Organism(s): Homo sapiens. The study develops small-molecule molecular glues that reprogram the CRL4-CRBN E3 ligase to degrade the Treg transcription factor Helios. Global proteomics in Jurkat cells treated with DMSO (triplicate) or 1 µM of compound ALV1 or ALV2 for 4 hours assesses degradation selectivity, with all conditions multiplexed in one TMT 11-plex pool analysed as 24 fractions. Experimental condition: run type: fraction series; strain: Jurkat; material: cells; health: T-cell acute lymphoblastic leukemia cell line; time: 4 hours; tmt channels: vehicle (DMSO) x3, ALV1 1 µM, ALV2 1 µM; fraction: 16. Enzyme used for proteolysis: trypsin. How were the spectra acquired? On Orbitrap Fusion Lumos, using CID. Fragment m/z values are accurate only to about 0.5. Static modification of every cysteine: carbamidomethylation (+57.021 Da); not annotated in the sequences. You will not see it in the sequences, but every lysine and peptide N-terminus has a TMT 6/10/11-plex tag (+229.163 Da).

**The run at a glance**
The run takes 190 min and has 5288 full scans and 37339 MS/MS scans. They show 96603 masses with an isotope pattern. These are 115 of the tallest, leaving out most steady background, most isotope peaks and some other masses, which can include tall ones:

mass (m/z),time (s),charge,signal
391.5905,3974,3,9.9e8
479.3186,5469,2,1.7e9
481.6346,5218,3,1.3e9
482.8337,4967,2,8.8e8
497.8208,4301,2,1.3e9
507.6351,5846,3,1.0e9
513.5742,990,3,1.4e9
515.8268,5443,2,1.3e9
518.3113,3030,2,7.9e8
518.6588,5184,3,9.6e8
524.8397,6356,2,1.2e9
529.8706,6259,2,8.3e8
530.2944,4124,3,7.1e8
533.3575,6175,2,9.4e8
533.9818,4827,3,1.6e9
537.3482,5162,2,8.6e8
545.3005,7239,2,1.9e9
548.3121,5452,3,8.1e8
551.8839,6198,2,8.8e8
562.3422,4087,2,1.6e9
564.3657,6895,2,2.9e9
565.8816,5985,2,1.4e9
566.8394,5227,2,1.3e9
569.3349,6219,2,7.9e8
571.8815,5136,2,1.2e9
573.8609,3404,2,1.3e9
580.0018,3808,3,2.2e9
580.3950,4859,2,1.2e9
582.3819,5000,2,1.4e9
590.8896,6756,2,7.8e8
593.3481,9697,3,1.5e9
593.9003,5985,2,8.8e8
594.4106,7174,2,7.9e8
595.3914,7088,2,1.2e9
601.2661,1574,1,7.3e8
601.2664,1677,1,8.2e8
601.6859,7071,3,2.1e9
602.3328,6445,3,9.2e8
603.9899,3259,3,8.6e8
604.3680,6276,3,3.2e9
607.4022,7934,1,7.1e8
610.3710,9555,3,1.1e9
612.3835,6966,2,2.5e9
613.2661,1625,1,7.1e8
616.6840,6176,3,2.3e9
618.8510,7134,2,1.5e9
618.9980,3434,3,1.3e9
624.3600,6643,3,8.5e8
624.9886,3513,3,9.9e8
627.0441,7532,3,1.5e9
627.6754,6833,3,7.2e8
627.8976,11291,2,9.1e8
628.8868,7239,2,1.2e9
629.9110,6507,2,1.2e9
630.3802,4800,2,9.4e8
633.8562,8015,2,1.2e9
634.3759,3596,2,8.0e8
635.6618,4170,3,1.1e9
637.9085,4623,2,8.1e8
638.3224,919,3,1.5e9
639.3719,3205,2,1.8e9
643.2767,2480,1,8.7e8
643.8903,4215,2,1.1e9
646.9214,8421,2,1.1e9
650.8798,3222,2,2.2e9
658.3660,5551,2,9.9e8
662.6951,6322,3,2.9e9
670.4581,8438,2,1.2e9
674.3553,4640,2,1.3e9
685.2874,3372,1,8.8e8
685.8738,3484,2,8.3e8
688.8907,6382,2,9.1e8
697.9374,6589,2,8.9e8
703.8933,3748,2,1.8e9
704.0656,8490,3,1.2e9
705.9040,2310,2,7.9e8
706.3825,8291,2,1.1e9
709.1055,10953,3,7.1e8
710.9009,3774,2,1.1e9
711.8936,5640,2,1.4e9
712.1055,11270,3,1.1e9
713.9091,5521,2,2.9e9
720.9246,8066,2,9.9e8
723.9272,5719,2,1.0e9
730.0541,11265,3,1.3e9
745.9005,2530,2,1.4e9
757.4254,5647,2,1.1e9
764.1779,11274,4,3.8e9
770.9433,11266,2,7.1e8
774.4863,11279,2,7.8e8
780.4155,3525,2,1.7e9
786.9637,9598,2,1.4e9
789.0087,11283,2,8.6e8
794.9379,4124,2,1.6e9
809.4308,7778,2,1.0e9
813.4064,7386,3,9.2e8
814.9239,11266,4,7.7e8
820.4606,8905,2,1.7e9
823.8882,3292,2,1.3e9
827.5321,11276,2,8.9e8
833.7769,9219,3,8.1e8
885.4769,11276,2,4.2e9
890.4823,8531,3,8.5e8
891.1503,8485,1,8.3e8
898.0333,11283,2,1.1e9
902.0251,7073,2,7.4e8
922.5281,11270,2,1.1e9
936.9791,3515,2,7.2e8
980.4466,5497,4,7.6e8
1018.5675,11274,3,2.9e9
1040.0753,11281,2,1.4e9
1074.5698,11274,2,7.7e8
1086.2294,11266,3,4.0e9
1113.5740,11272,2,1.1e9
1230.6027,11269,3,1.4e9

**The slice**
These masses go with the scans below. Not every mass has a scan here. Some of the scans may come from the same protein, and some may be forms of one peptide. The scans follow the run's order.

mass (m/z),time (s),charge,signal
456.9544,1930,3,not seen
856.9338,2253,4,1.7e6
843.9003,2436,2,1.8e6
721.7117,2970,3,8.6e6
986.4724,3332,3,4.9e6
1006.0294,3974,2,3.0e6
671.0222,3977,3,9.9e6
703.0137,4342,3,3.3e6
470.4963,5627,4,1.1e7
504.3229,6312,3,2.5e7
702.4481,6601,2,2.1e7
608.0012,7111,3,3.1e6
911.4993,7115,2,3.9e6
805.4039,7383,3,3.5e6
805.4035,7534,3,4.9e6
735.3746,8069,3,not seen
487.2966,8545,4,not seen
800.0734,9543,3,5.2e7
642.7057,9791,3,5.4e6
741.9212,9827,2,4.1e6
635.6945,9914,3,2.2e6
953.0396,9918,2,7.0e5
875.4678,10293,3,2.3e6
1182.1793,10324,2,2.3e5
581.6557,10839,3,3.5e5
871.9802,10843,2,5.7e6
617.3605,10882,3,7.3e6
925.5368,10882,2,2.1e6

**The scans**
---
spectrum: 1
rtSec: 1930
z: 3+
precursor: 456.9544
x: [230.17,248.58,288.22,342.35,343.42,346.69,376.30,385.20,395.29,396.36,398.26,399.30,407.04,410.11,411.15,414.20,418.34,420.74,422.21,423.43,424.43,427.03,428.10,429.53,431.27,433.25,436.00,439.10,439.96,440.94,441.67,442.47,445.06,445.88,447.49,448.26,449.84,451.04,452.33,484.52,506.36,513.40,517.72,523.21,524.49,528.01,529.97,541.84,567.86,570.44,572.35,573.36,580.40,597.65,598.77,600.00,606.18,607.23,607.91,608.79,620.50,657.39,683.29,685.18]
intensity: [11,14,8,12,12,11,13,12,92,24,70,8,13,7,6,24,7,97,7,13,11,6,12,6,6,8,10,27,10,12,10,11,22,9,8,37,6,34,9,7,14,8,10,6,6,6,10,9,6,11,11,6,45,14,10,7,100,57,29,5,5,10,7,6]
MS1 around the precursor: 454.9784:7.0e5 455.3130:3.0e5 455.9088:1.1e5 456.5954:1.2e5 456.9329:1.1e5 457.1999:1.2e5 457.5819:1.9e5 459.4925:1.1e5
Proposed sequence: none found

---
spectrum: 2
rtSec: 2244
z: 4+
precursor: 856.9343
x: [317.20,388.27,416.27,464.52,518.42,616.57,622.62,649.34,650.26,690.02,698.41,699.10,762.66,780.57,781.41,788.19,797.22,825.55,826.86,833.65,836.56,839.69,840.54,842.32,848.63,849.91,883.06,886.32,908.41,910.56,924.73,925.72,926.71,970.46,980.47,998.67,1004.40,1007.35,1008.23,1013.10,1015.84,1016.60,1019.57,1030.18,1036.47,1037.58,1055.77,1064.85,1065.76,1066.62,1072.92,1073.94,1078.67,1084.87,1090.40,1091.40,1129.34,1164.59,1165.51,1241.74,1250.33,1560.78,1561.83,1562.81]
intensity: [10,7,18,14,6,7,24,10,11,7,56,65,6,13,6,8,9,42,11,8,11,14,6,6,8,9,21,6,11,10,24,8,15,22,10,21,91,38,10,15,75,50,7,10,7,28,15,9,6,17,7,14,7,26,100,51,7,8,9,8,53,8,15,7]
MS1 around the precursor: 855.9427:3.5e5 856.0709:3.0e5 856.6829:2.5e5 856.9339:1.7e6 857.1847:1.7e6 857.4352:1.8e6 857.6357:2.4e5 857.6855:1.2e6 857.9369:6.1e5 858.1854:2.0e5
Proposed sequence: SVPSGNRPQQDQQGRPLSVQQQMMQQSR (high)
Source protein: Trinucleotide repeat-containing gene 6A protein (TNRC6A, Q8NDV7)
Ion assignments: 317.20 -> b1, 388.27 -> a2, 416.27 -> b2, 464.52 -> b7^2+, 518.42 -> y4, 622.62 -> b15^3+, 649.34 -> y5, 698.41 -> b11^2+, 762.66 -> b12^2+, 780.57 -> y6, 781.41 -> y6 isotope, 797.22 -> b20^3+, 826.86 -> b13^2+, 833.65 -> y21^3+, 849.91 -> y14-H2O^2+, 908.41 -> y7, 910.56 -> b7-NH3, 1015.84 -> y17^2+, 1019.57 -> y8-NH3, 1036.47 -> y8, 1164.59 -> y9, 1560.78 -> y13

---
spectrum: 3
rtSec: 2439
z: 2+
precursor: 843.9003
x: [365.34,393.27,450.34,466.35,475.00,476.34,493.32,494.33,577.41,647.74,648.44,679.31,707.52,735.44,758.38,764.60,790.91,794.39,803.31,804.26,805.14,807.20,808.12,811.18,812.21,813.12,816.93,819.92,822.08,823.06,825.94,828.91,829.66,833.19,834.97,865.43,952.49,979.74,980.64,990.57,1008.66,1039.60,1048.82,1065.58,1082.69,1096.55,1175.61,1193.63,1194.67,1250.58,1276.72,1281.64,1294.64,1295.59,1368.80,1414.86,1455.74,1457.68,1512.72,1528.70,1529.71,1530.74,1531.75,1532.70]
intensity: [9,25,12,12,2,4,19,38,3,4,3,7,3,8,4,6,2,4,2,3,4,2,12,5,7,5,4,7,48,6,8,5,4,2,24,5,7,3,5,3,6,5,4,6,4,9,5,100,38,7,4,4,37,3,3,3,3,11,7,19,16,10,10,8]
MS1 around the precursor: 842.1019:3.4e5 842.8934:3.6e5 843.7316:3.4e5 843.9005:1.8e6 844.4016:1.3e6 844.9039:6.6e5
Proposed sequence: YTPGSSWGESSSGR (high)
Source protein: Trinucleotide repeat-containing gene 6A protein (TNRC6A, Q8NDV7)
Ion assignments: 365.34 -> a1, 393.27 -> b1, 466.35 -> a2, 493.32 -> y5, 494.33 -> b2, 648.44 -> b4, 679.31 -> y7, 707.52 -> a5, 735.44 -> b5, 794.39 -> a6, 834.97 -> precursor-H2O^2+, 865.43 -> y8, 952.49 -> y9, 980.64 -> a7, 990.57 -> b7-H2O, 1008.66 -> b7, 1039.60 -> y10, 1065.58 -> b8, 1096.55 -> y11, 1175.61 -> y12-H2O, 1193.63 -> y12, 1281.64 -> b10, 1294.64 -> y13, 1295.59 -> y13 isotope, 1368.80 -> b11, 1455.74 -> b12, 1512.72 -> b13

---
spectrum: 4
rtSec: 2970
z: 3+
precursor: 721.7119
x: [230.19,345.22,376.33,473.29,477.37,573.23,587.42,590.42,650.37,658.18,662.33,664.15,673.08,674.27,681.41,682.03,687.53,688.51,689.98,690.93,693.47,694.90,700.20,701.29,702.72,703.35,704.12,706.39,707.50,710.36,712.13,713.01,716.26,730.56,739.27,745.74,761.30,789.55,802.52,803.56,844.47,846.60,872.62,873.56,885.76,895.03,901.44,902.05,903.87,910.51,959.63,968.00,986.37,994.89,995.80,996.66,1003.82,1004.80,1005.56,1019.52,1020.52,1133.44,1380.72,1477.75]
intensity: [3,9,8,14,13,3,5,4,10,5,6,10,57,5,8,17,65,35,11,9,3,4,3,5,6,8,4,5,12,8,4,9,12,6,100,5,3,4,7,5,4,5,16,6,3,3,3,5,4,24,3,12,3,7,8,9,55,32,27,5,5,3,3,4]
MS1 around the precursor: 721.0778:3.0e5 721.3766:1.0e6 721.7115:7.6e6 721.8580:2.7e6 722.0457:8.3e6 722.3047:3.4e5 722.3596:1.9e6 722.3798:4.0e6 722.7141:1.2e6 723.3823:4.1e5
Proposed sequence: DQNSSGSNWRDPITK (high)
Source protein: Pre-mRNA-splicing factor CWC22 homolog (CWC22, Q9HCG8)
Ion assignments: 345.22 -> b1, 376.33 -> y1, 473.29 -> b2, 477.37 -> y2, 587.42 -> b3, 590.42 -> y3, 681.41 -> b10^2+, 687.53 -> y4, 688.51 -> y4 isotope, 739.27 -> b11^2+, 745.74 -> y11^2+, 761.30 -> b5, 802.52 -> y5, 1019.52 -> b8

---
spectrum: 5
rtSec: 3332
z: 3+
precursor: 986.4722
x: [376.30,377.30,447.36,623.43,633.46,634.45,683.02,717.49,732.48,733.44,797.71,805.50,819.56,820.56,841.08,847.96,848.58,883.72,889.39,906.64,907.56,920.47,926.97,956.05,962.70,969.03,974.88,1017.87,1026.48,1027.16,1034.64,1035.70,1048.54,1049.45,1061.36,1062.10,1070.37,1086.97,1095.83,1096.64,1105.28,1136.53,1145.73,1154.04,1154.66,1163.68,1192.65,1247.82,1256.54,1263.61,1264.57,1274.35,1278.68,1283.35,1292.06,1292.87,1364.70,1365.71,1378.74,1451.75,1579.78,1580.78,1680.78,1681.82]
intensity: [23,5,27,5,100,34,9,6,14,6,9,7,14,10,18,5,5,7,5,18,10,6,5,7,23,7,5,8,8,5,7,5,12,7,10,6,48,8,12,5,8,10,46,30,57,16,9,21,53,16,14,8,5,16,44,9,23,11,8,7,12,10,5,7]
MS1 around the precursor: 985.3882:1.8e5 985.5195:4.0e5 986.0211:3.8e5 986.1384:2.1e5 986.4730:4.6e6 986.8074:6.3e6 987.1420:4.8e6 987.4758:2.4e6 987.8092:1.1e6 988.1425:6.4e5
Proposed sequence: STEEEDQGSATSQTNEQSSVWAK (high)
Source protein: Trinucleotide repeat-containing gene 6A protein (TNRC6A, Q8NDV7)
Ion assignments: 376.30 -> y1, 377.30 -> y1 isotope, 447.36 -> y2, 633.46 -> y3, 634.45 -> y3 isotope, 683.02 -> b11^2+, 717.49 -> b12-H2O^2+, 732.48 -> y4, 733.44 -> y4 isotope, 797.71 -> y12^2+, 805.50 -> b5, 819.56 -> y5, 841.08 -> b14^2+, 847.96 -> y13^2+, 883.72 -> y14^2+, 906.64 -> y6, 907.56 -> y6 isotope, 920.47 -> b6, 926.97 -> y15^2+, 962.70 -> b16^2+, 1026.48 -> b17^2+, 1034.64 -> y7, 1035.70 -> y7 isotope, 1048.54 -> b7, 1049.45 -> b7 isotope, 1070.37 -> b18^2+, 1145.73 -> y8-H2O, 1154.04 -> b20-H2O^2+, 1163.68 -> y8, 1192.65 -> b9, 1256.54 -> b21^2+, 1263.61 -> b10, 1264.57 -> b10 isotope, 1292.06 -> b22^2+, 1364.70 -> b11, 1365.71 -> b11 isotope, 1378.74 -> y10, 1451.75 -> b12, 1579.78 -> b13, 1580.78 -> b13 isotope, 1680.78 -> b14, 1681.82 -> b14 isotope

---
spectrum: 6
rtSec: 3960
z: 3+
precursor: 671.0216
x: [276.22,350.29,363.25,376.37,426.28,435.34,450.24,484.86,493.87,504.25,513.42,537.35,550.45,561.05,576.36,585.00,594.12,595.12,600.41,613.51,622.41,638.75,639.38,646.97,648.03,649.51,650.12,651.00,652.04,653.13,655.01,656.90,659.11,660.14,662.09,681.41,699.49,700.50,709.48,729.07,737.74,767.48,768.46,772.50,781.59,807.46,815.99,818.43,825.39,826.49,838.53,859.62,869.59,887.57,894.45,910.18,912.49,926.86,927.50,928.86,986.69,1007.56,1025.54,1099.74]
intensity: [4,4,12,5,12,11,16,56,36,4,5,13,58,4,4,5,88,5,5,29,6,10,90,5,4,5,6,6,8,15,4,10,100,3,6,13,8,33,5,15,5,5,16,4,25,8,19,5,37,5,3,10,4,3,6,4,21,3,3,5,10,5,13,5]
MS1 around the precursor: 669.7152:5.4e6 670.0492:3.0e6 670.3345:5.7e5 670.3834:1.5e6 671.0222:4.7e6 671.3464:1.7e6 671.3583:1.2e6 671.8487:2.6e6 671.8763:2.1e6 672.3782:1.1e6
Proposed sequence: SSPVVSTVLSGSSGSSSTR (high)
Source protein: Protein transport protein Sec24B (SEC24B, O95487)
Ion assignments: 276.22 -> y2, 363.25 -> y3, 376.37 -> a2, 450.24 -> y4, 493.87 -> b8^2+, 513.42 -> y11^2+, 537.35 -> y5, 550.45 -> b9^2+, 576.36 -> y6-H2O, 594.12 -> b10^2+, 600.41 -> b4, 613.51 -> y13^2+ or b11-H2O^2+, 622.41 -> b11^2+, 656.90 -> y14^2+ or b12-H2O^2+, 681.41 -> y7, 699.49 -> b5, 700.50 -> b13-H2O^2+, 709.48 -> b13^2+, 729.07 -> b14-H2O^2+, 768.46 -> y8 or b6-H2O, 772.50 -> b15-H2O^2+, 781.59 -> b15^2+, 815.99 -> b16-H2O^2+, 825.39 -> y9, 826.49 -> y9 isotope, 859.62 -> b17-H2O^2+ or a7, 869.59 -> b7-H2O, 887.57 -> b7, 894.45 -> y10-H2O, 912.49 -> y10, 986.69 -> b8, 1007.56 -> y11-H2O, 1025.54 -> y11, 1099.74 -> b9

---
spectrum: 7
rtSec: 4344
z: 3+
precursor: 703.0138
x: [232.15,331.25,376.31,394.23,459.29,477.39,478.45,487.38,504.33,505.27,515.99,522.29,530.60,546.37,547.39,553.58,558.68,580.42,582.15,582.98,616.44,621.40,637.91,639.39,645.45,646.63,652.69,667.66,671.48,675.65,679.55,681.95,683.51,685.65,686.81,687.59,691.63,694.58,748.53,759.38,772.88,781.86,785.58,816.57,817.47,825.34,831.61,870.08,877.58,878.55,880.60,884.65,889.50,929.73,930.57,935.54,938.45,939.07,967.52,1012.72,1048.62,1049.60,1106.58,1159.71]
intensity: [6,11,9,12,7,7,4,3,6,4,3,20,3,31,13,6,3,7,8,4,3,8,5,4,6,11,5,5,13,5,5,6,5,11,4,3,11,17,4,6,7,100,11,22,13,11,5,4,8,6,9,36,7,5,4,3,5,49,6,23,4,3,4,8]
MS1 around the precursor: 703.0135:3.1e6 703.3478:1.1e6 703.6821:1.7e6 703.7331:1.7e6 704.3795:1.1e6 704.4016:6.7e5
Proposed sequence: LEEFEGGGGGEGNVSQVGR (fairly high)
Source protein: Dual specificity testis-specific protein kinase 2 (TESK2, Q96S53)
Ion assignments: 232.15 -> y2, 331.25 -> y3, 459.29 -> y4, 530.60 -> y11^2+, 546.37 -> y5, 547.39 -> y5 isotope, 553.58 -> b9^2+, 582.15 -> b10^2+, 645.45 -> y6, 646.63 -> b11^2+, 671.48 -> y15-H2O^2+, 748.53 -> b4, 759.38 -> y7, 781.86 -> b14^2+, 816.57 -> y8, 817.47 -> y8 isotope, 825.34 -> b15^2+, 877.58 -> b5, 878.55 -> b5 isotope, 1048.62 -> b8, 1049.60 -> b8 isotope

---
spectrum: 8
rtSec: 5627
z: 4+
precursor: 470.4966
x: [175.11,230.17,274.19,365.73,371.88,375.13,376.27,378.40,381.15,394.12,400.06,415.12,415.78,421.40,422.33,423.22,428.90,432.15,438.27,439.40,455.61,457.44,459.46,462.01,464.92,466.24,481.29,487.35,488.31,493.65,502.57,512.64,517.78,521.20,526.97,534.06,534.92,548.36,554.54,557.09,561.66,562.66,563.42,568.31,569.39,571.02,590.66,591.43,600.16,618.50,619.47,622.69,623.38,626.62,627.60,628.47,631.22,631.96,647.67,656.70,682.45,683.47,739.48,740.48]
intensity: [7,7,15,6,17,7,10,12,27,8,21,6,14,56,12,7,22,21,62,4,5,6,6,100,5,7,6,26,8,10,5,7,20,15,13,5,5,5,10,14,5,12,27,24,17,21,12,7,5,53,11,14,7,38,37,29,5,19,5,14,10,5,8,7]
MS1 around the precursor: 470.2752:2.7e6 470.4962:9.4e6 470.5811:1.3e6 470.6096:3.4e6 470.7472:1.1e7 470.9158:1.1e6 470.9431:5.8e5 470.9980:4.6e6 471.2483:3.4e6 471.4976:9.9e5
Proposed sequence: GLSMHTFHGNFFVR (high)
Source protein: Protein transport protein Sec24B (SEC24B, O95487)
Ion assignments: 175.11 -> y1, 274.19 -> y2, 378.40 -> b5^2+, 381.15 -> b8^3+, 400.06 -> b9^3+ or b2, 421.40 -> y3, 422.33 -> y3 isotope, 428.90 -> b6^2+, 438.27 -> b10^3+ or y7^2+, 487.35 -> b3, 488.31 -> b3 isotope, 568.31 -> y4, 571.02 -> b8^2+, 618.50 -> b4, 619.47 -> b4 isotope, 656.70 -> b10^2+, 682.45 -> y5, 683.47 -> y5 isotope, 739.48 -> y6

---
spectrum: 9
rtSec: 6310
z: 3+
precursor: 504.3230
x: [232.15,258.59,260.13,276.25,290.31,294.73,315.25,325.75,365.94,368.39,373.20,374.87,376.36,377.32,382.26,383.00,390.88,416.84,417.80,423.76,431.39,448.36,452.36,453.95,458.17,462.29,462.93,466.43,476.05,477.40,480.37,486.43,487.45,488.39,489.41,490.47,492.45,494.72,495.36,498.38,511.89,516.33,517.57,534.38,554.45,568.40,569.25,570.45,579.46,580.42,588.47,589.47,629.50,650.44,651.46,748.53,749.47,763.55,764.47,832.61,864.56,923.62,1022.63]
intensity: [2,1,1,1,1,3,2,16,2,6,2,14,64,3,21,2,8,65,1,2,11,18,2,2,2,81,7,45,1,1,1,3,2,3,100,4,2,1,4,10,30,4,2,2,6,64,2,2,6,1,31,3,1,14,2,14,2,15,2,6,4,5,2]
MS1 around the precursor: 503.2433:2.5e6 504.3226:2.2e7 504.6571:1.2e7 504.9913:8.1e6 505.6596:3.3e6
Proposed sequence: HIVALCVLK (high)
Source protein: Hypoxanthine-guanine phosphoribosyltransferase (HPRT1, P00492)
Ion assignments: 294.73 -> y3^2+, 325.75 -> b4^2+, 374.87 -> y4^2+, 376.36 -> y1, 377.32 -> y1 isotope, 382.26 -> b5^2+, 431.39 -> y5^2+, 452.36 -> a2, 462.29 -> b6^2+, 489.41 -> y2, 490.47 -> y2 isotope, 498.38 -> precursor-H2O^3+, 511.89 -> b7^2+, 516.33 -> y7^2+, 568.40 -> b8^2+, 579.46 -> b3, 580.42 -> b3 isotope, 588.47 -> y3, 589.47 -> y3 isotope, 650.44 -> b4, 651.46 -> b4 isotope, 748.53 -> y4, 749.47 -> y4 isotope, 763.55 -> b5, 764.47 -> b5 isotope, 923.62 -> b6, 1022.63 -> b7

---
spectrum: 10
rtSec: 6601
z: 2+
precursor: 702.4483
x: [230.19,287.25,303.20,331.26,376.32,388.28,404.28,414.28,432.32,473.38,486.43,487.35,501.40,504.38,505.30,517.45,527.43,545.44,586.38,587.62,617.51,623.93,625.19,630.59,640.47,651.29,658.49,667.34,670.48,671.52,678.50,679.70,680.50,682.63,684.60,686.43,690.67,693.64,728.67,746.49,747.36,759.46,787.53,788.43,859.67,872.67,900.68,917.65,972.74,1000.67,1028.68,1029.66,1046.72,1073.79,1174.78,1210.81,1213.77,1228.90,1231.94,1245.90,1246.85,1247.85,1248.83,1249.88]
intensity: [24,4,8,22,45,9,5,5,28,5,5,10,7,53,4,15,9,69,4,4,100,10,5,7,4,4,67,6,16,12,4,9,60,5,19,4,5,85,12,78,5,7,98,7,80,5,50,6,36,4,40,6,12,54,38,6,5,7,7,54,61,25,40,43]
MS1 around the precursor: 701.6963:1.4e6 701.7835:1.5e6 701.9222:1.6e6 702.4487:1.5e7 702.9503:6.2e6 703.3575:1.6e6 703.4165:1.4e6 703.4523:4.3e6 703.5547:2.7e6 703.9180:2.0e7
Proposed sequence: TTLLELQK (high)
Source protein: Ubiquitin carboxyl-terminal hydrolase 34 (USP34, Q70CQ2)
Ion assignments: 303.20 -> a1, 331.26 -> b1, 376.32 -> y1, 404.28 -> a2, 414.28 -> b2-H2O, 432.32 -> b2, 486.43 -> y2-H2O, 504.38 -> y2, 505.30 -> y2 isotope, 517.45 -> a3, 527.43 -> b3-H2O, 545.44 -> b3, 617.51 -> y3, 630.59 -> a4, 640.47 -> b4-H2O, 658.49 -> b4, 693.64 -> precursor-H2O^2+, 746.49 -> y4, 747.36 -> y4 isotope, 759.46 -> a5, 787.53 -> b5, 788.43 -> b5 isotope, 859.67 -> y5, 872.67 -> a6, 900.68 -> b6, 972.74 -> y6, 1000.67 -> a7, 1028.68 -> b7, 1029.66 -> b7 isotope, 1073.79 -> y7

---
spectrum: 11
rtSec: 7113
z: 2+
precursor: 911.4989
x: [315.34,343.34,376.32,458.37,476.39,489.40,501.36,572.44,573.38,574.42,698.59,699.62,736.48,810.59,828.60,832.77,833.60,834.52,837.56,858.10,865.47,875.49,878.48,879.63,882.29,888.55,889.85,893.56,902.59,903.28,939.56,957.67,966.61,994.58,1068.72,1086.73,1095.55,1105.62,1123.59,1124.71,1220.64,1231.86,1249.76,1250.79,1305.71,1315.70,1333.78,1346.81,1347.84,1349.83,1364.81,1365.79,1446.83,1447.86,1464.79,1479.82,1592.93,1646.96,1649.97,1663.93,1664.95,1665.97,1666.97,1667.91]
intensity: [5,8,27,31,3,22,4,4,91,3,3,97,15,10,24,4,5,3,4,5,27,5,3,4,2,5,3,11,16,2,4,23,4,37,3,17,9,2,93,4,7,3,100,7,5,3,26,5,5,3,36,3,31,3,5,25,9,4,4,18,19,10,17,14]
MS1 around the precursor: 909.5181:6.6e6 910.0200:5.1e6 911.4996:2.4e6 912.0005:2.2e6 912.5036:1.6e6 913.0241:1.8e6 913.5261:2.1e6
Proposed sequence: IDDYEEEPILK (high)
Source protein: Ubiquitin carboxyl-terminal hydrolase 34 (USP34, Q70CQ2)
Ion assignments: 315.34 -> a1, 343.34 -> b1, 376.32 -> y1, 458.37 -> b2, 489.40 -> y2, 573.38 -> b3, 574.42 -> b3 isotope, 699.62 -> y4, 736.48 -> b4, 810.59 -> y5-H2O, 828.60 -> y5, 837.56 -> a5, 865.47 -> b5, 902.59 -> precursor-H2O^2+, 957.67 -> y6, 966.61 -> a6, 994.58 -> b6, 1068.72 -> y7-H2O, 1086.73 -> y7, 1095.55 -> a7, 1105.62 -> b7-H2O, 1123.59 -> b7, 1124.71 -> b7 isotope, 1220.64 -> b8, 1231.86 -> y8-H2O, 1249.76 -> y8, 1250.79 -> y8 isotope, 1305.71 -> a9, 1315.70 -> b9-H2O, 1333.78 -> b9, 1346.81 -> y9-H2O, 1364.81 -> y9, 1365.79 -> y9 isotope, 1446.83 -> b10, 1447.86 -> b10 isotope, 1479.82 -> y10

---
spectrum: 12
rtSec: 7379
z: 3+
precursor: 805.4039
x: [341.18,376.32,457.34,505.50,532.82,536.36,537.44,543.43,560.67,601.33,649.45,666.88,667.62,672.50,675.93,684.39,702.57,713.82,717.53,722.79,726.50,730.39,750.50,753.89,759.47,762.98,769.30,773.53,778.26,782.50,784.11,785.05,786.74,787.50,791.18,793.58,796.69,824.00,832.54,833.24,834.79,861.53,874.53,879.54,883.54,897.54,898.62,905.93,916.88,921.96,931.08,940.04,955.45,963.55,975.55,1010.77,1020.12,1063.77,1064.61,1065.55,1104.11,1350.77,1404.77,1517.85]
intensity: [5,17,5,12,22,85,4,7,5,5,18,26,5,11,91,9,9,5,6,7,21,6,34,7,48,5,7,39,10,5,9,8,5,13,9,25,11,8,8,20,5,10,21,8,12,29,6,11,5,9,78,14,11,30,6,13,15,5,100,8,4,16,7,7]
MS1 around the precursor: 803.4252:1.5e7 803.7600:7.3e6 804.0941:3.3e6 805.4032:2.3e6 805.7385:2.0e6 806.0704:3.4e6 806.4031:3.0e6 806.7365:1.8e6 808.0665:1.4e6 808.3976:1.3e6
Proposed sequence: NISQCMTPDQLM[+15.9949]TLCK (high)
Source protein: HEAT repeat-containing protein 3 (HEATR3, Q7Z4Q2)
Ion assignments: 376.32 -> y1, 457.34 -> b2, 532.82 -> b7^2+, 536.36 -> y2, 537.44 -> y2 isotope, 649.45 -> y3, 666.88 -> y9-H2O^2+, 672.50 -> b4, 675.93 -> y9^2+, 717.53 -> y10-H2O^2+, 726.50 -> y10^2+, 750.50 -> y4, 759.47 -> b11^2+, 824.00 -> b12-H2O^2+, 832.54 -> b5, 833.24 -> b12^2+, 874.53 -> b13-H2O^2+, 879.54 -> y5-H2O, 883.54 -> b13^2+, 897.54 -> y5, 898.62 -> y5 isotope, 931.08 -> b14-H2O^2+, 940.04 -> b14^2+, 963.55 -> b6, 1020.12 -> b15^2+, 1064.61 -> b7, 1065.55 -> b7 isotope, 1350.77 -> y9, 1404.77 -> b10, 1517.85 -> b11

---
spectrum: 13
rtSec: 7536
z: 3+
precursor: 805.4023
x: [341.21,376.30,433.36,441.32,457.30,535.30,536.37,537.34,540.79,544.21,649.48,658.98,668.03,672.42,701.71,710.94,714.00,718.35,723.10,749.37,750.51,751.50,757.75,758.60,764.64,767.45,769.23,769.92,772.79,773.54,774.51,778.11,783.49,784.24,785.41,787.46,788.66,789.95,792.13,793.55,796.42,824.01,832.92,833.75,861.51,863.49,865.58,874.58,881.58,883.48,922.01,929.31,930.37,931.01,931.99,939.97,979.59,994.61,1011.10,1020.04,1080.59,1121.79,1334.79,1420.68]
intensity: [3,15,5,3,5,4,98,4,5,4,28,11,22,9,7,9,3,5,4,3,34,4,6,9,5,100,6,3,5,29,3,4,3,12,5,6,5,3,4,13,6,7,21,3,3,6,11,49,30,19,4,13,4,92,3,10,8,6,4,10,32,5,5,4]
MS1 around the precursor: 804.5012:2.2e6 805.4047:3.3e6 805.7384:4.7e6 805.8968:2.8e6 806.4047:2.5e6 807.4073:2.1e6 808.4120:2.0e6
Same precursor as scan 12, but 3 min later. A modification may sit on another residue here, which would move the fragments between the two sites. The peaks in common include scan 12's b12^2+, b13^2+, b14^2+, b15^2+, y1, y2, y3 and y4.
Proposed sequence: NISQCM[+15.9949]TPDQLMTLCK (high)
Source protein: HEAT repeat-containing protein 3 (HEATR3, Q7Z4Q2)
Ion assignments: 376.30 -> y1, 441.32 -> y5^2+, 457.30 -> b2, 536.37 -> y2, 537.34 -> y2 isotope, 649.48 -> y3, 658.98 -> y9-H2O^2+, 668.03 -> y9^2+, 672.42 -> b4, 710.94 -> b10^2+, 750.51 -> y4, 751.50 -> y4 isotope, 758.60 -> b11-H2O^2+, 767.45 -> b11^2+, 792.13 -> y11^2+, 824.01 -> b12-H2O^2+, 832.92 -> b12^2+, 874.58 -> b13-H2O^2+, 881.58 -> y5, 883.48 -> b13^2+, 931.01 -> b14-H2O^2+, 939.97 -> b14^2+, 979.59 -> b6 or y14^2+, 994.61 -> y6, 1011.10 -> b15-H2O^2+, 1020.04 -> b15^2+, 1080.59 -> b7, 1334.79 -> y9, 1420.68 -> b10

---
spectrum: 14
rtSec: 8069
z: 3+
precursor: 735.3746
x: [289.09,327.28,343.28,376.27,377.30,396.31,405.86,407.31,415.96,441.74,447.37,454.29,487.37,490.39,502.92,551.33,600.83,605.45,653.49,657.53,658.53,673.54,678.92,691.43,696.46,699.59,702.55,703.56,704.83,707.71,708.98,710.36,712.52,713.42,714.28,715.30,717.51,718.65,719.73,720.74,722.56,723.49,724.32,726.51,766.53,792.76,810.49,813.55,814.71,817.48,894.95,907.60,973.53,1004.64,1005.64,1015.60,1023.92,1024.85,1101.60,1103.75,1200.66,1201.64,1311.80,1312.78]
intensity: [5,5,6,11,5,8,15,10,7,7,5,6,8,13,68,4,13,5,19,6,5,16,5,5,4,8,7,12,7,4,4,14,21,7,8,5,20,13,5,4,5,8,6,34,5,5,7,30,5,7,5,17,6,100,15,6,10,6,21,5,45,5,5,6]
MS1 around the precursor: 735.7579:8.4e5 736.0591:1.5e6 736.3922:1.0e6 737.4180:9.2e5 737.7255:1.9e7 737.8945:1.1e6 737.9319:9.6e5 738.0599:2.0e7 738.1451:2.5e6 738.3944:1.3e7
Proposed sequence: IFYCCQVPPHWAIQR (high)
Source protein: Tetratricopeptide repeat protein 27 (TTC27, Q6P3X3)
Ion assignments: 343.28 -> b1, 405.86 -> y6^2+, 407.31 -> b4^2+, 454.29 -> y7^2+, 487.37 -> y4, 490.39 -> b2, 502.92 -> y8^2+, 600.83 -> b7^2+, 653.49 -> b3, 673.54 -> y5, 696.46 -> y11^2+, 766.53 -> b10^2+, 810.49 -> y6, 813.55 -> b4, 814.71 -> b4 isotope, 894.95 -> b12^2+, 907.60 -> y7, 973.53 -> b5, 1004.64 -> y8, 1005.64 -> y8 isotope, 1015.60 -> b14^2+, 1101.60 -> b6, 1103.75 -> y9, 1200.66 -> b7, 1201.64 -> b7 isotope

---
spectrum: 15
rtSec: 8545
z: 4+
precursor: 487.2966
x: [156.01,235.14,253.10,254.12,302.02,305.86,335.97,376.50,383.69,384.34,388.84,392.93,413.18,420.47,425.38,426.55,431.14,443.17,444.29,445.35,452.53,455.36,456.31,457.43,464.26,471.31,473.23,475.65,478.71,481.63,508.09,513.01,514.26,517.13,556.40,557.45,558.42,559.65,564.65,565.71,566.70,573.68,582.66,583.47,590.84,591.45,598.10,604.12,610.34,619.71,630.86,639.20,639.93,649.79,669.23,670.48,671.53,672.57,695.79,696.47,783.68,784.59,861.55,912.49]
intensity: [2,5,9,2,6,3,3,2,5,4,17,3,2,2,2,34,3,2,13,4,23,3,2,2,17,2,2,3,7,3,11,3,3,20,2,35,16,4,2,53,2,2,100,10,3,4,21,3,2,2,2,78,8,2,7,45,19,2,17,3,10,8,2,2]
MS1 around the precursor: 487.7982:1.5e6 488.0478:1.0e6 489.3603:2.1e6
Proposed sequence: TLLLIMEHGVKPH (high)
Source protein: Ubiquitin carboxyl-terminal hydrolase 34 (USP34, Q70CQ2)
Ion assignments: 156.01 -> y1, 235.14 -> y2-H2O, 253.10 -> y2, 388.84 -> y8^3+, 426.55 -> y9^3+, 444.29 -> b2, 445.35 -> b2 isotope, 452.53 -> y6^2+, 464.26 -> y10^3+, 517.13 -> y7^2+, 557.45 -> b3, 558.42 -> b3 isotope, 565.71 -> b11^3+, 582.66 -> y8^2+, 590.84 -> b8^2+, 598.10 -> b12^3+, 639.20 -> y9^2+, 670.48 -> b4, 671.53 -> b4 isotope, 695.79 -> y10^2+, 783.68 -> b5

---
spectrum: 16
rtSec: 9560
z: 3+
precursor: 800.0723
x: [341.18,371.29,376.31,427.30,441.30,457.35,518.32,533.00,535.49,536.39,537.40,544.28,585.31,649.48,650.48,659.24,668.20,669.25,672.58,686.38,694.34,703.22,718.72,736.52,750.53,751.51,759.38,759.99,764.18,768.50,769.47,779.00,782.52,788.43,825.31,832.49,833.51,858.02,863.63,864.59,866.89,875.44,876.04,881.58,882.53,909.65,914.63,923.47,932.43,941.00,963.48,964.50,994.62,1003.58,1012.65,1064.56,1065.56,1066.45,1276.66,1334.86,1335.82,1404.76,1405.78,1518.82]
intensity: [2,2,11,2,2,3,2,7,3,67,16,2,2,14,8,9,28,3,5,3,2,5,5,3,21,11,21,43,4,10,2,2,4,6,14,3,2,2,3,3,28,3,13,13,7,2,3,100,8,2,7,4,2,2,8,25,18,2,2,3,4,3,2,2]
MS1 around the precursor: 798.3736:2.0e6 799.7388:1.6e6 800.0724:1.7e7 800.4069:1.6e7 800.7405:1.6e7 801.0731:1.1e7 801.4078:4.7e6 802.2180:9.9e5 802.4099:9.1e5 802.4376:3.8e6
Relative to scan 13, the neutral mass is about 15.99 Da lighter. Shared peaks include scan 13's y1, y2, y3, y4, y5, y6, y9 and y9^2+. Moved by the same mass, divided by the ion's charge: scan 13's b7 to 1064.56, b10 to 1404.76, b11^2+ to 759.38, b12^2+ to 825.31, b13^2+ to 875.44.
Proposed sequence: NISQCMTPDQLMTLCK (high)
Source protein: HEAT repeat-containing protein 3 (HEATR3, Q7Z4Q2)
Ion assignments: 376.31 -> y1, 457.35 -> b2, 518.32 -> y2-H2O, 536.39 -> y2, 537.40 -> y2 isotope, 649.48 -> y3, 650.48 -> y3 isotope, 659.24 -> y9-H2O^2+ or y9-NH3^2+, 668.20 -> y9^2+, 672.58 -> b4, 718.72 -> y10^2+, 750.53 -> y4, 751.51 -> y4 isotope, 759.38 -> b11^2+, 825.31 -> b12^2+, 832.49 -> b5, 863.63 -> y5-H2O, 866.89 -> b13-H2O^2+ or b13-NH3^2+, 875.44 -> b13^2+, 881.58 -> y5, 882.53 -> y5 isotope, 932.43 -> b14^2+, 963.48 -> b6, 964.50 -> b6 isotope, 994.62 -> y6, 1064.56 -> b7, 1065.56 -> b7 isotope, 1276.66 -> b9, 1334.86 -> y9, 1404.76 -> b10, 1405.78 -> b10 isotope

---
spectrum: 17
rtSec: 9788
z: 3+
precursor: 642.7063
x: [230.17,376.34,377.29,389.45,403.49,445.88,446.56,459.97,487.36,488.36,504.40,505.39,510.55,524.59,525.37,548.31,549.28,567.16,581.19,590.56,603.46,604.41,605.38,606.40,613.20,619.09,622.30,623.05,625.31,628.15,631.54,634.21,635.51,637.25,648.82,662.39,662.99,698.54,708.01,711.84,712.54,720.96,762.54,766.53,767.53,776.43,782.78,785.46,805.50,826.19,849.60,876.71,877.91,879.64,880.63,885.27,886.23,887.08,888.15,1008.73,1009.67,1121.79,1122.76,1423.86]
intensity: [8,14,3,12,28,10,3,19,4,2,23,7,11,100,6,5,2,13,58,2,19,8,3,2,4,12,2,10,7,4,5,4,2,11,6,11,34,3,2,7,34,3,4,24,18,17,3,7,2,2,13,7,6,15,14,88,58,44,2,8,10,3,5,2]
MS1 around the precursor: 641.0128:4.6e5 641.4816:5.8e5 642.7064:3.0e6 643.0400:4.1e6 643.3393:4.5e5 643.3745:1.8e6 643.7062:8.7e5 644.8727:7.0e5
Proposed sequence: no peptide assigned

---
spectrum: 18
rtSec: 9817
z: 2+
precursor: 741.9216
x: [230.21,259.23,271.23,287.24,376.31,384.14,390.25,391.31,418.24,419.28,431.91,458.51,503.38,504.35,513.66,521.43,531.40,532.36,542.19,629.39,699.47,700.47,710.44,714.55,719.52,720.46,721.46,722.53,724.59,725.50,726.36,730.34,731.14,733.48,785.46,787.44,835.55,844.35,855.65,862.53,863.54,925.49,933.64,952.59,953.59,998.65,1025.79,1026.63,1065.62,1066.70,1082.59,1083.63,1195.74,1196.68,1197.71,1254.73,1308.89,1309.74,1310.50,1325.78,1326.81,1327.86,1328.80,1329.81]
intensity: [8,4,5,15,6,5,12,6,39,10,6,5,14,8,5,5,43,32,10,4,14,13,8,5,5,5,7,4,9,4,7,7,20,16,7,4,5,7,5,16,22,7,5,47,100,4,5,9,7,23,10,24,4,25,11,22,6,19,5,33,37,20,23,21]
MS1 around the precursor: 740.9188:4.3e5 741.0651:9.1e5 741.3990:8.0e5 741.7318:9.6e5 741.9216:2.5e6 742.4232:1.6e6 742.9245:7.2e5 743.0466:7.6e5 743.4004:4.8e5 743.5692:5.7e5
Proposed sequence: GMLPAYYGILR (high)
Source protein: Ubiquitin carboxyl-terminal hydrolase 34 (USP34, Q70CQ2)
Ion assignments: 259.23 -> a1, 271.23 -> y2-NH3, 287.24 -> b1, 390.25 -> a2, 418.24 -> b2, 419.28 -> b2 isotope, 458.51 -> y4, 503.38 -> a3, 531.40 -> b3, 699.47 -> b5, 855.65 -> y7, 862.53 -> b6, 952.59 -> y8, 1065.62 -> y9, 1082.59 -> b8, 1195.74 -> b9, 1196.68 -> y10, 1197.71 -> y10 isotope, 1308.89 -> b10

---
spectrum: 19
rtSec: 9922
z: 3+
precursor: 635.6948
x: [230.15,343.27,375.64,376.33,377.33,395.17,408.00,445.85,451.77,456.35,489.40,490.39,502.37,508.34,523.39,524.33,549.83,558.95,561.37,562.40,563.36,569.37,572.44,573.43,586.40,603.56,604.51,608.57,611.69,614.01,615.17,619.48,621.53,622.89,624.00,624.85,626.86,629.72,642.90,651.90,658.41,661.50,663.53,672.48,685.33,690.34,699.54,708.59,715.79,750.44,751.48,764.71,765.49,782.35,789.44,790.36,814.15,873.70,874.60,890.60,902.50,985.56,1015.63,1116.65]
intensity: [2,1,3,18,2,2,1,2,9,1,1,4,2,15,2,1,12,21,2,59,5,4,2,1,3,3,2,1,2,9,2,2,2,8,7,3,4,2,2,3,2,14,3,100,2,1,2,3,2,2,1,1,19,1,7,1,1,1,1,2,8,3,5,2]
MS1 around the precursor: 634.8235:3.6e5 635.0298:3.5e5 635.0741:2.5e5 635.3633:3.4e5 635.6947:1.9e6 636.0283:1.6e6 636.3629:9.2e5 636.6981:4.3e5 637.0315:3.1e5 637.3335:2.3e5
Proposed sequence: CDGQVLLTQVWK (high)
Source protein: FERM, ARHGEF and pleckstrin domain-containing protein 2 (FARP2, O94887)
Ion assignments: 376.33 -> y1, 377.33 -> y1 isotope, 445.85 -> y5^2+, 451.77 -> b6^2+, 508.34 -> b7^2+, 549.83 -> b8-H2O^2+ or y7-H2O^2+, 558.95 -> y7^2+ or b8^2+, 562.40 -> y2, 563.36 -> y2 isotope, 614.01 -> b9-H2O^2+, 622.89 -> b9^2+, 661.50 -> y3, 672.48 -> y9^2+ or b10^2+, 765.49 -> b11^2+, 902.50 -> b6, 1015.63 -> b7

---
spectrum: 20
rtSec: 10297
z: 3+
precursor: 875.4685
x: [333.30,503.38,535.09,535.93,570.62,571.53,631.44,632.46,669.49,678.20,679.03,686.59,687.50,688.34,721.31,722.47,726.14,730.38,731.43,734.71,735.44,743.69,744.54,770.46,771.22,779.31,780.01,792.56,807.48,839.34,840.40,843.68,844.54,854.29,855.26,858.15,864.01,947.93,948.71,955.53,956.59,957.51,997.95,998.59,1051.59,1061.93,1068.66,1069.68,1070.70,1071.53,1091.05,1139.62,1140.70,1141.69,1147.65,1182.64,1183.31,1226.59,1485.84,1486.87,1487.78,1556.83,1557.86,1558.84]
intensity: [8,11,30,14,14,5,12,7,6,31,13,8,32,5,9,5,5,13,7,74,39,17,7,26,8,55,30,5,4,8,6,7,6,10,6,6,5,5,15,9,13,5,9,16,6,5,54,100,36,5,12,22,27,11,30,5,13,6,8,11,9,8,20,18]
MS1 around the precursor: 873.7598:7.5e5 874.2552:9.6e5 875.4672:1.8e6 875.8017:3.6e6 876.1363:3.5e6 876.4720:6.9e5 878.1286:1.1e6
Proposed sequence: VYTQAYNSDTLAPQLVQGLASR (high)
Source protein: E3 ubiquitin-protein ligase HERC2 (HERC2, O95714)
Ion assignments: 333.30 -> y3, 503.38 -> y5, 535.09 -> y10^2+, 570.62 -> y11^2+, 631.44 -> y6, 632.46 -> y6 isotope, 721.31 -> b4, 722.47 -> b4 isotope, 726.14 -> y14-H2O^2+, 730.38 -> y7, 731.43 -> y7 isotope, 734.71 -> y14^2+ or b11-H2O^2+, 743.69 -> b11^2+, 779.31 -> b12^2+, 792.56 -> b5, 843.68 -> y8, 947.93 -> b15^2+, 955.53 -> b6, 997.95 -> b16^2+, 1068.66 -> y10, 1069.68 -> b7, 1070.70 -> b7 isotope, 1485.84 -> b11, 1556.83 -> b12

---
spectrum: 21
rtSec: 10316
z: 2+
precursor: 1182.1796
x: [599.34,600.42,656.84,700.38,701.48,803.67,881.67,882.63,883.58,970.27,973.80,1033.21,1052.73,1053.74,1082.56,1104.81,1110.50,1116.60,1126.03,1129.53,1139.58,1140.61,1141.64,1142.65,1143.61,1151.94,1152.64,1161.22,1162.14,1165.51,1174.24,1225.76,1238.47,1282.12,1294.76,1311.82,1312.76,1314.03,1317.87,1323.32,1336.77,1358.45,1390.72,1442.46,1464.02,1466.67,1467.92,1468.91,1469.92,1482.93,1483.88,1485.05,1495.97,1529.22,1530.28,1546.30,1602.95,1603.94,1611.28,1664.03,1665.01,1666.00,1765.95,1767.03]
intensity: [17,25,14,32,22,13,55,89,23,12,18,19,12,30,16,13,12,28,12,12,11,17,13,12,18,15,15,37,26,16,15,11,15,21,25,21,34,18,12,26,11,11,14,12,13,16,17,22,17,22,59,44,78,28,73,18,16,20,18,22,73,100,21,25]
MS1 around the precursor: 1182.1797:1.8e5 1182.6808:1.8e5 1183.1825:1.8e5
Proposed sequence: LGAQTPVGVSTLEPGQTLLPR (fairly high)
Source protein: FERM, ARHGEF and pleckstrin domain-containing protein 2 (FARP2, O94887)
Ion assignments: 599.34 -> y5 or b4, 700.38 -> b5, 881.67 -> y8, 1052.73 -> b9, 1139.58 -> b10, 1294.76 -> y12-NH3, 1311.82 -> y12, 1336.77 -> b12-NH3, 1467.92 -> y14, 1482.93 -> b13, 1664.03 -> y16

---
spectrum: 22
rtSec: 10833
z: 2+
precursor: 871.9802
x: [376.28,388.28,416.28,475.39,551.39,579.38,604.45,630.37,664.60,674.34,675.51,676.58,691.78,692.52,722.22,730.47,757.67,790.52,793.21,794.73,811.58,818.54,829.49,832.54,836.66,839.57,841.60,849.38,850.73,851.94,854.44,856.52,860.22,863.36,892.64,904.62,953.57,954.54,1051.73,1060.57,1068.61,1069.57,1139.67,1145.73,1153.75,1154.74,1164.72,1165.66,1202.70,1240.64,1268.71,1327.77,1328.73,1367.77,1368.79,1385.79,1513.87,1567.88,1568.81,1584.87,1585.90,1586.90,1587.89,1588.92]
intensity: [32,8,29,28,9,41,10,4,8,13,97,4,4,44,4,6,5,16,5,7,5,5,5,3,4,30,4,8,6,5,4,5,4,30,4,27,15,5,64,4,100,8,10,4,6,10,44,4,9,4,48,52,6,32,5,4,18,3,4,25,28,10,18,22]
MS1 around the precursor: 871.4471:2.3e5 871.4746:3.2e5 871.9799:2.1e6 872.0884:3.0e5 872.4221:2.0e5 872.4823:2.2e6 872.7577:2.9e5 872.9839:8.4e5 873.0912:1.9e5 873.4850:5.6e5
Proposed sequence: WYLFNDAEVK (high)
Source protein: Ubiquitin carboxyl-terminal hydrolase 34 (USP34, Q70CQ2)
Ion assignments: 376.28 -> y1, 388.28 -> a1, 416.28 -> b1, 475.39 -> y2, 551.39 -> a2, 579.38 -> b2, 604.45 -> y3, 664.60 -> y9^2+ or a3, 674.34 -> b3-H2O, 675.51 -> y4, 676.58 -> y4 isotope, 692.52 -> b3, 790.52 -> y5, 811.58 -> a4, 839.57 -> b4, 863.36 -> precursor-H2O^2+, 904.62 -> y6, 953.57 -> b5, 954.54 -> b5 isotope, 1051.73 -> y7, 1068.61 -> b6, 1069.57 -> b6 isotope, 1139.67 -> b7, 1164.72 -> y8, 1165.66 -> y8 isotope, 1240.64 -> a8, 1268.71 -> b8, 1327.77 -> y9, 1328.73 -> y9 isotope, 1367.77 -> b9, 1368.79 -> b9 isotope

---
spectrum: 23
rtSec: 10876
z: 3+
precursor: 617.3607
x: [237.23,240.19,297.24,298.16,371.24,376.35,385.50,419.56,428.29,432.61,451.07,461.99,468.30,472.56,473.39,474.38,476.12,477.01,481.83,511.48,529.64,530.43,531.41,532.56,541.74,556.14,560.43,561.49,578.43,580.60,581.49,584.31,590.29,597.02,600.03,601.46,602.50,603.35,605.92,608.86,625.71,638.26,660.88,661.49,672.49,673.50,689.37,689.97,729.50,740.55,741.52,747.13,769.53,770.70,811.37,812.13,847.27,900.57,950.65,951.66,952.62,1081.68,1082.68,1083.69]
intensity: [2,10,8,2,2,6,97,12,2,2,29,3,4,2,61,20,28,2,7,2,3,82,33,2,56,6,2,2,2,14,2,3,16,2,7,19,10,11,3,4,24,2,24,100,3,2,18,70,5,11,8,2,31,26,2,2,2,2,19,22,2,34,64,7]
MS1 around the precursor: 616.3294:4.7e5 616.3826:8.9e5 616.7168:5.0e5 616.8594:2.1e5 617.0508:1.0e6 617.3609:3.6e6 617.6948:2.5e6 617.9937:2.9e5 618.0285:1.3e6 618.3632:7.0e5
Proposed sequence: FTVYPIMPAAGPK (high)
Source protein: E3 ubiquitin-protein ligase HERC2 (HERC2, O95714)
Ion assignments: 237.23 -> y2^2+, 376.35 -> y1, 385.50 -> y6^2+, 451.07 -> y7^2+, 473.39 -> y2, 474.38 -> y2 isotope, 476.12 -> b6^2+, 530.43 -> y3, 531.41 -> y3 isotope, 541.74 -> b7^2+, 556.14 -> y9^2+, 590.29 -> b8^2+, 601.46 -> y4, 602.50 -> y4 isotope, 625.71 -> b9^2+, 660.88 -> b10^2+, 672.49 -> y5, 689.37 -> b11^2+, 740.55 -> b4, 769.53 -> y6, 900.57 -> y7, 950.65 -> b6, 1081.68 -> b7

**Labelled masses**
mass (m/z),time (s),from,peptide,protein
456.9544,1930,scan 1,unknown,-
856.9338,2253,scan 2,SVPSGNRPQQDQQGRPLSVQQQMMQQSR,TNRC6A
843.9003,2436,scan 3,YTPGSSWGESSSGR,TNRC6A
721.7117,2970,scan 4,DQNSSGSNWRDPITK,CWC22
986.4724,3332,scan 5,STEEEDQGSATSQTNEQSSVWAK,TNRC6A
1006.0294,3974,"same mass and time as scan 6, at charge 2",SSPVVSTVLSGSSGSSSTR,SEC24B
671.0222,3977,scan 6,SSPVVSTVLSGSSGSSSTR,SEC24B
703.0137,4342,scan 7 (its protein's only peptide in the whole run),LEEFEGGGGGEGNVSQVGR,TESK2 (rests on one peptide)
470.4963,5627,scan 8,GLSMHTFHGNFFVR,SEC24B
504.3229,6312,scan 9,HIVALCVLK,HPRT1
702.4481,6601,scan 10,TTLLELQK,USP34
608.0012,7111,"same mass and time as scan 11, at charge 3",IDDYEEEPILK,USP34
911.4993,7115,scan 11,IDDYEEEPILK,USP34
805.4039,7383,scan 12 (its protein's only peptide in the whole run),NISQCMTPDQLM[+15.9949]TLCK,HEATR3 (rests on one peptide)
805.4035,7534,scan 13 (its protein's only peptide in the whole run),NISQCM[+15.9949]TPDQLMTLCK,HEATR3 (rests on one peptide)
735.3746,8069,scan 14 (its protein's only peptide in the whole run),IFYCCQVPPHWAIQR,TTC27 (rests on one peptide)
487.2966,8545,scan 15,TLLLIMEHGVKPH,USP34
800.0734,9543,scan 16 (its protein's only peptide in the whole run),NISQCMTPDQLMTLCK,HEATR3 (rests on one peptide)
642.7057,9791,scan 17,unknown,-
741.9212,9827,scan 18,GMLPAYYGILR,USP34
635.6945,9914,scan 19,CDGQVLLTQVWK,FARP2
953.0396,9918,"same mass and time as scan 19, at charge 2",CDGQVLLTQVWK,FARP2
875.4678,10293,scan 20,VYTQAYNSDTLAPQLVQGLASR,HERC2
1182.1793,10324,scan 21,LGAQTPVGVSTLEPGQTLLPR,FARP2
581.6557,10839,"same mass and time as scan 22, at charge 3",WYLFNDAEVK,USP34
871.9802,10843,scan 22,WYLFNDAEVK,USP34
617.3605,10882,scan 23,FTVYPIMPAAGPK,HERC2
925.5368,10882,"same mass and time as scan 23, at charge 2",FTVYPIMPAAGPK,HERC2

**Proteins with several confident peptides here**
- Scans 2, 3 and 5: 3 peptides of Trinucleotide repeat-containing gene 6A protein (TNRC6A, Q8NDV7). These scans cover residues 643-665, 1431-1458 and 1765-1778 of its 1962 residues.
- Scans 6 and 8: 2 peptides of Protein transport protein Sec24B (SEC24B, O95487). These scans cover residues 310-328 and 931-944 of its 1268 residues.
- Scans 10, 11, 15, 18 and 22: 5 peptides of Ubiquitin carboxyl-terminal hydrolase 34 (USP34, Q70CQ2). These scans cover residues 1718-1728, 1935-1942, 2183-2192, 2423-2435 and 2849-2859 of its 3546 residues.
- Scans 19 and 21: 2 peptides of FERM, ARHGEF and pleckstrin domain-containing protein 2 (FARP2, O94887). These scans cover residues 18-38 and 64-75 of its 1054 residues.
- Scans 20 and 23: 2 peptides of E3 ubiquitin-protein ligase HERC2 (HERC2, O95714). These scans cover residues 472-493 and 3704-3716 of its 4834 residues.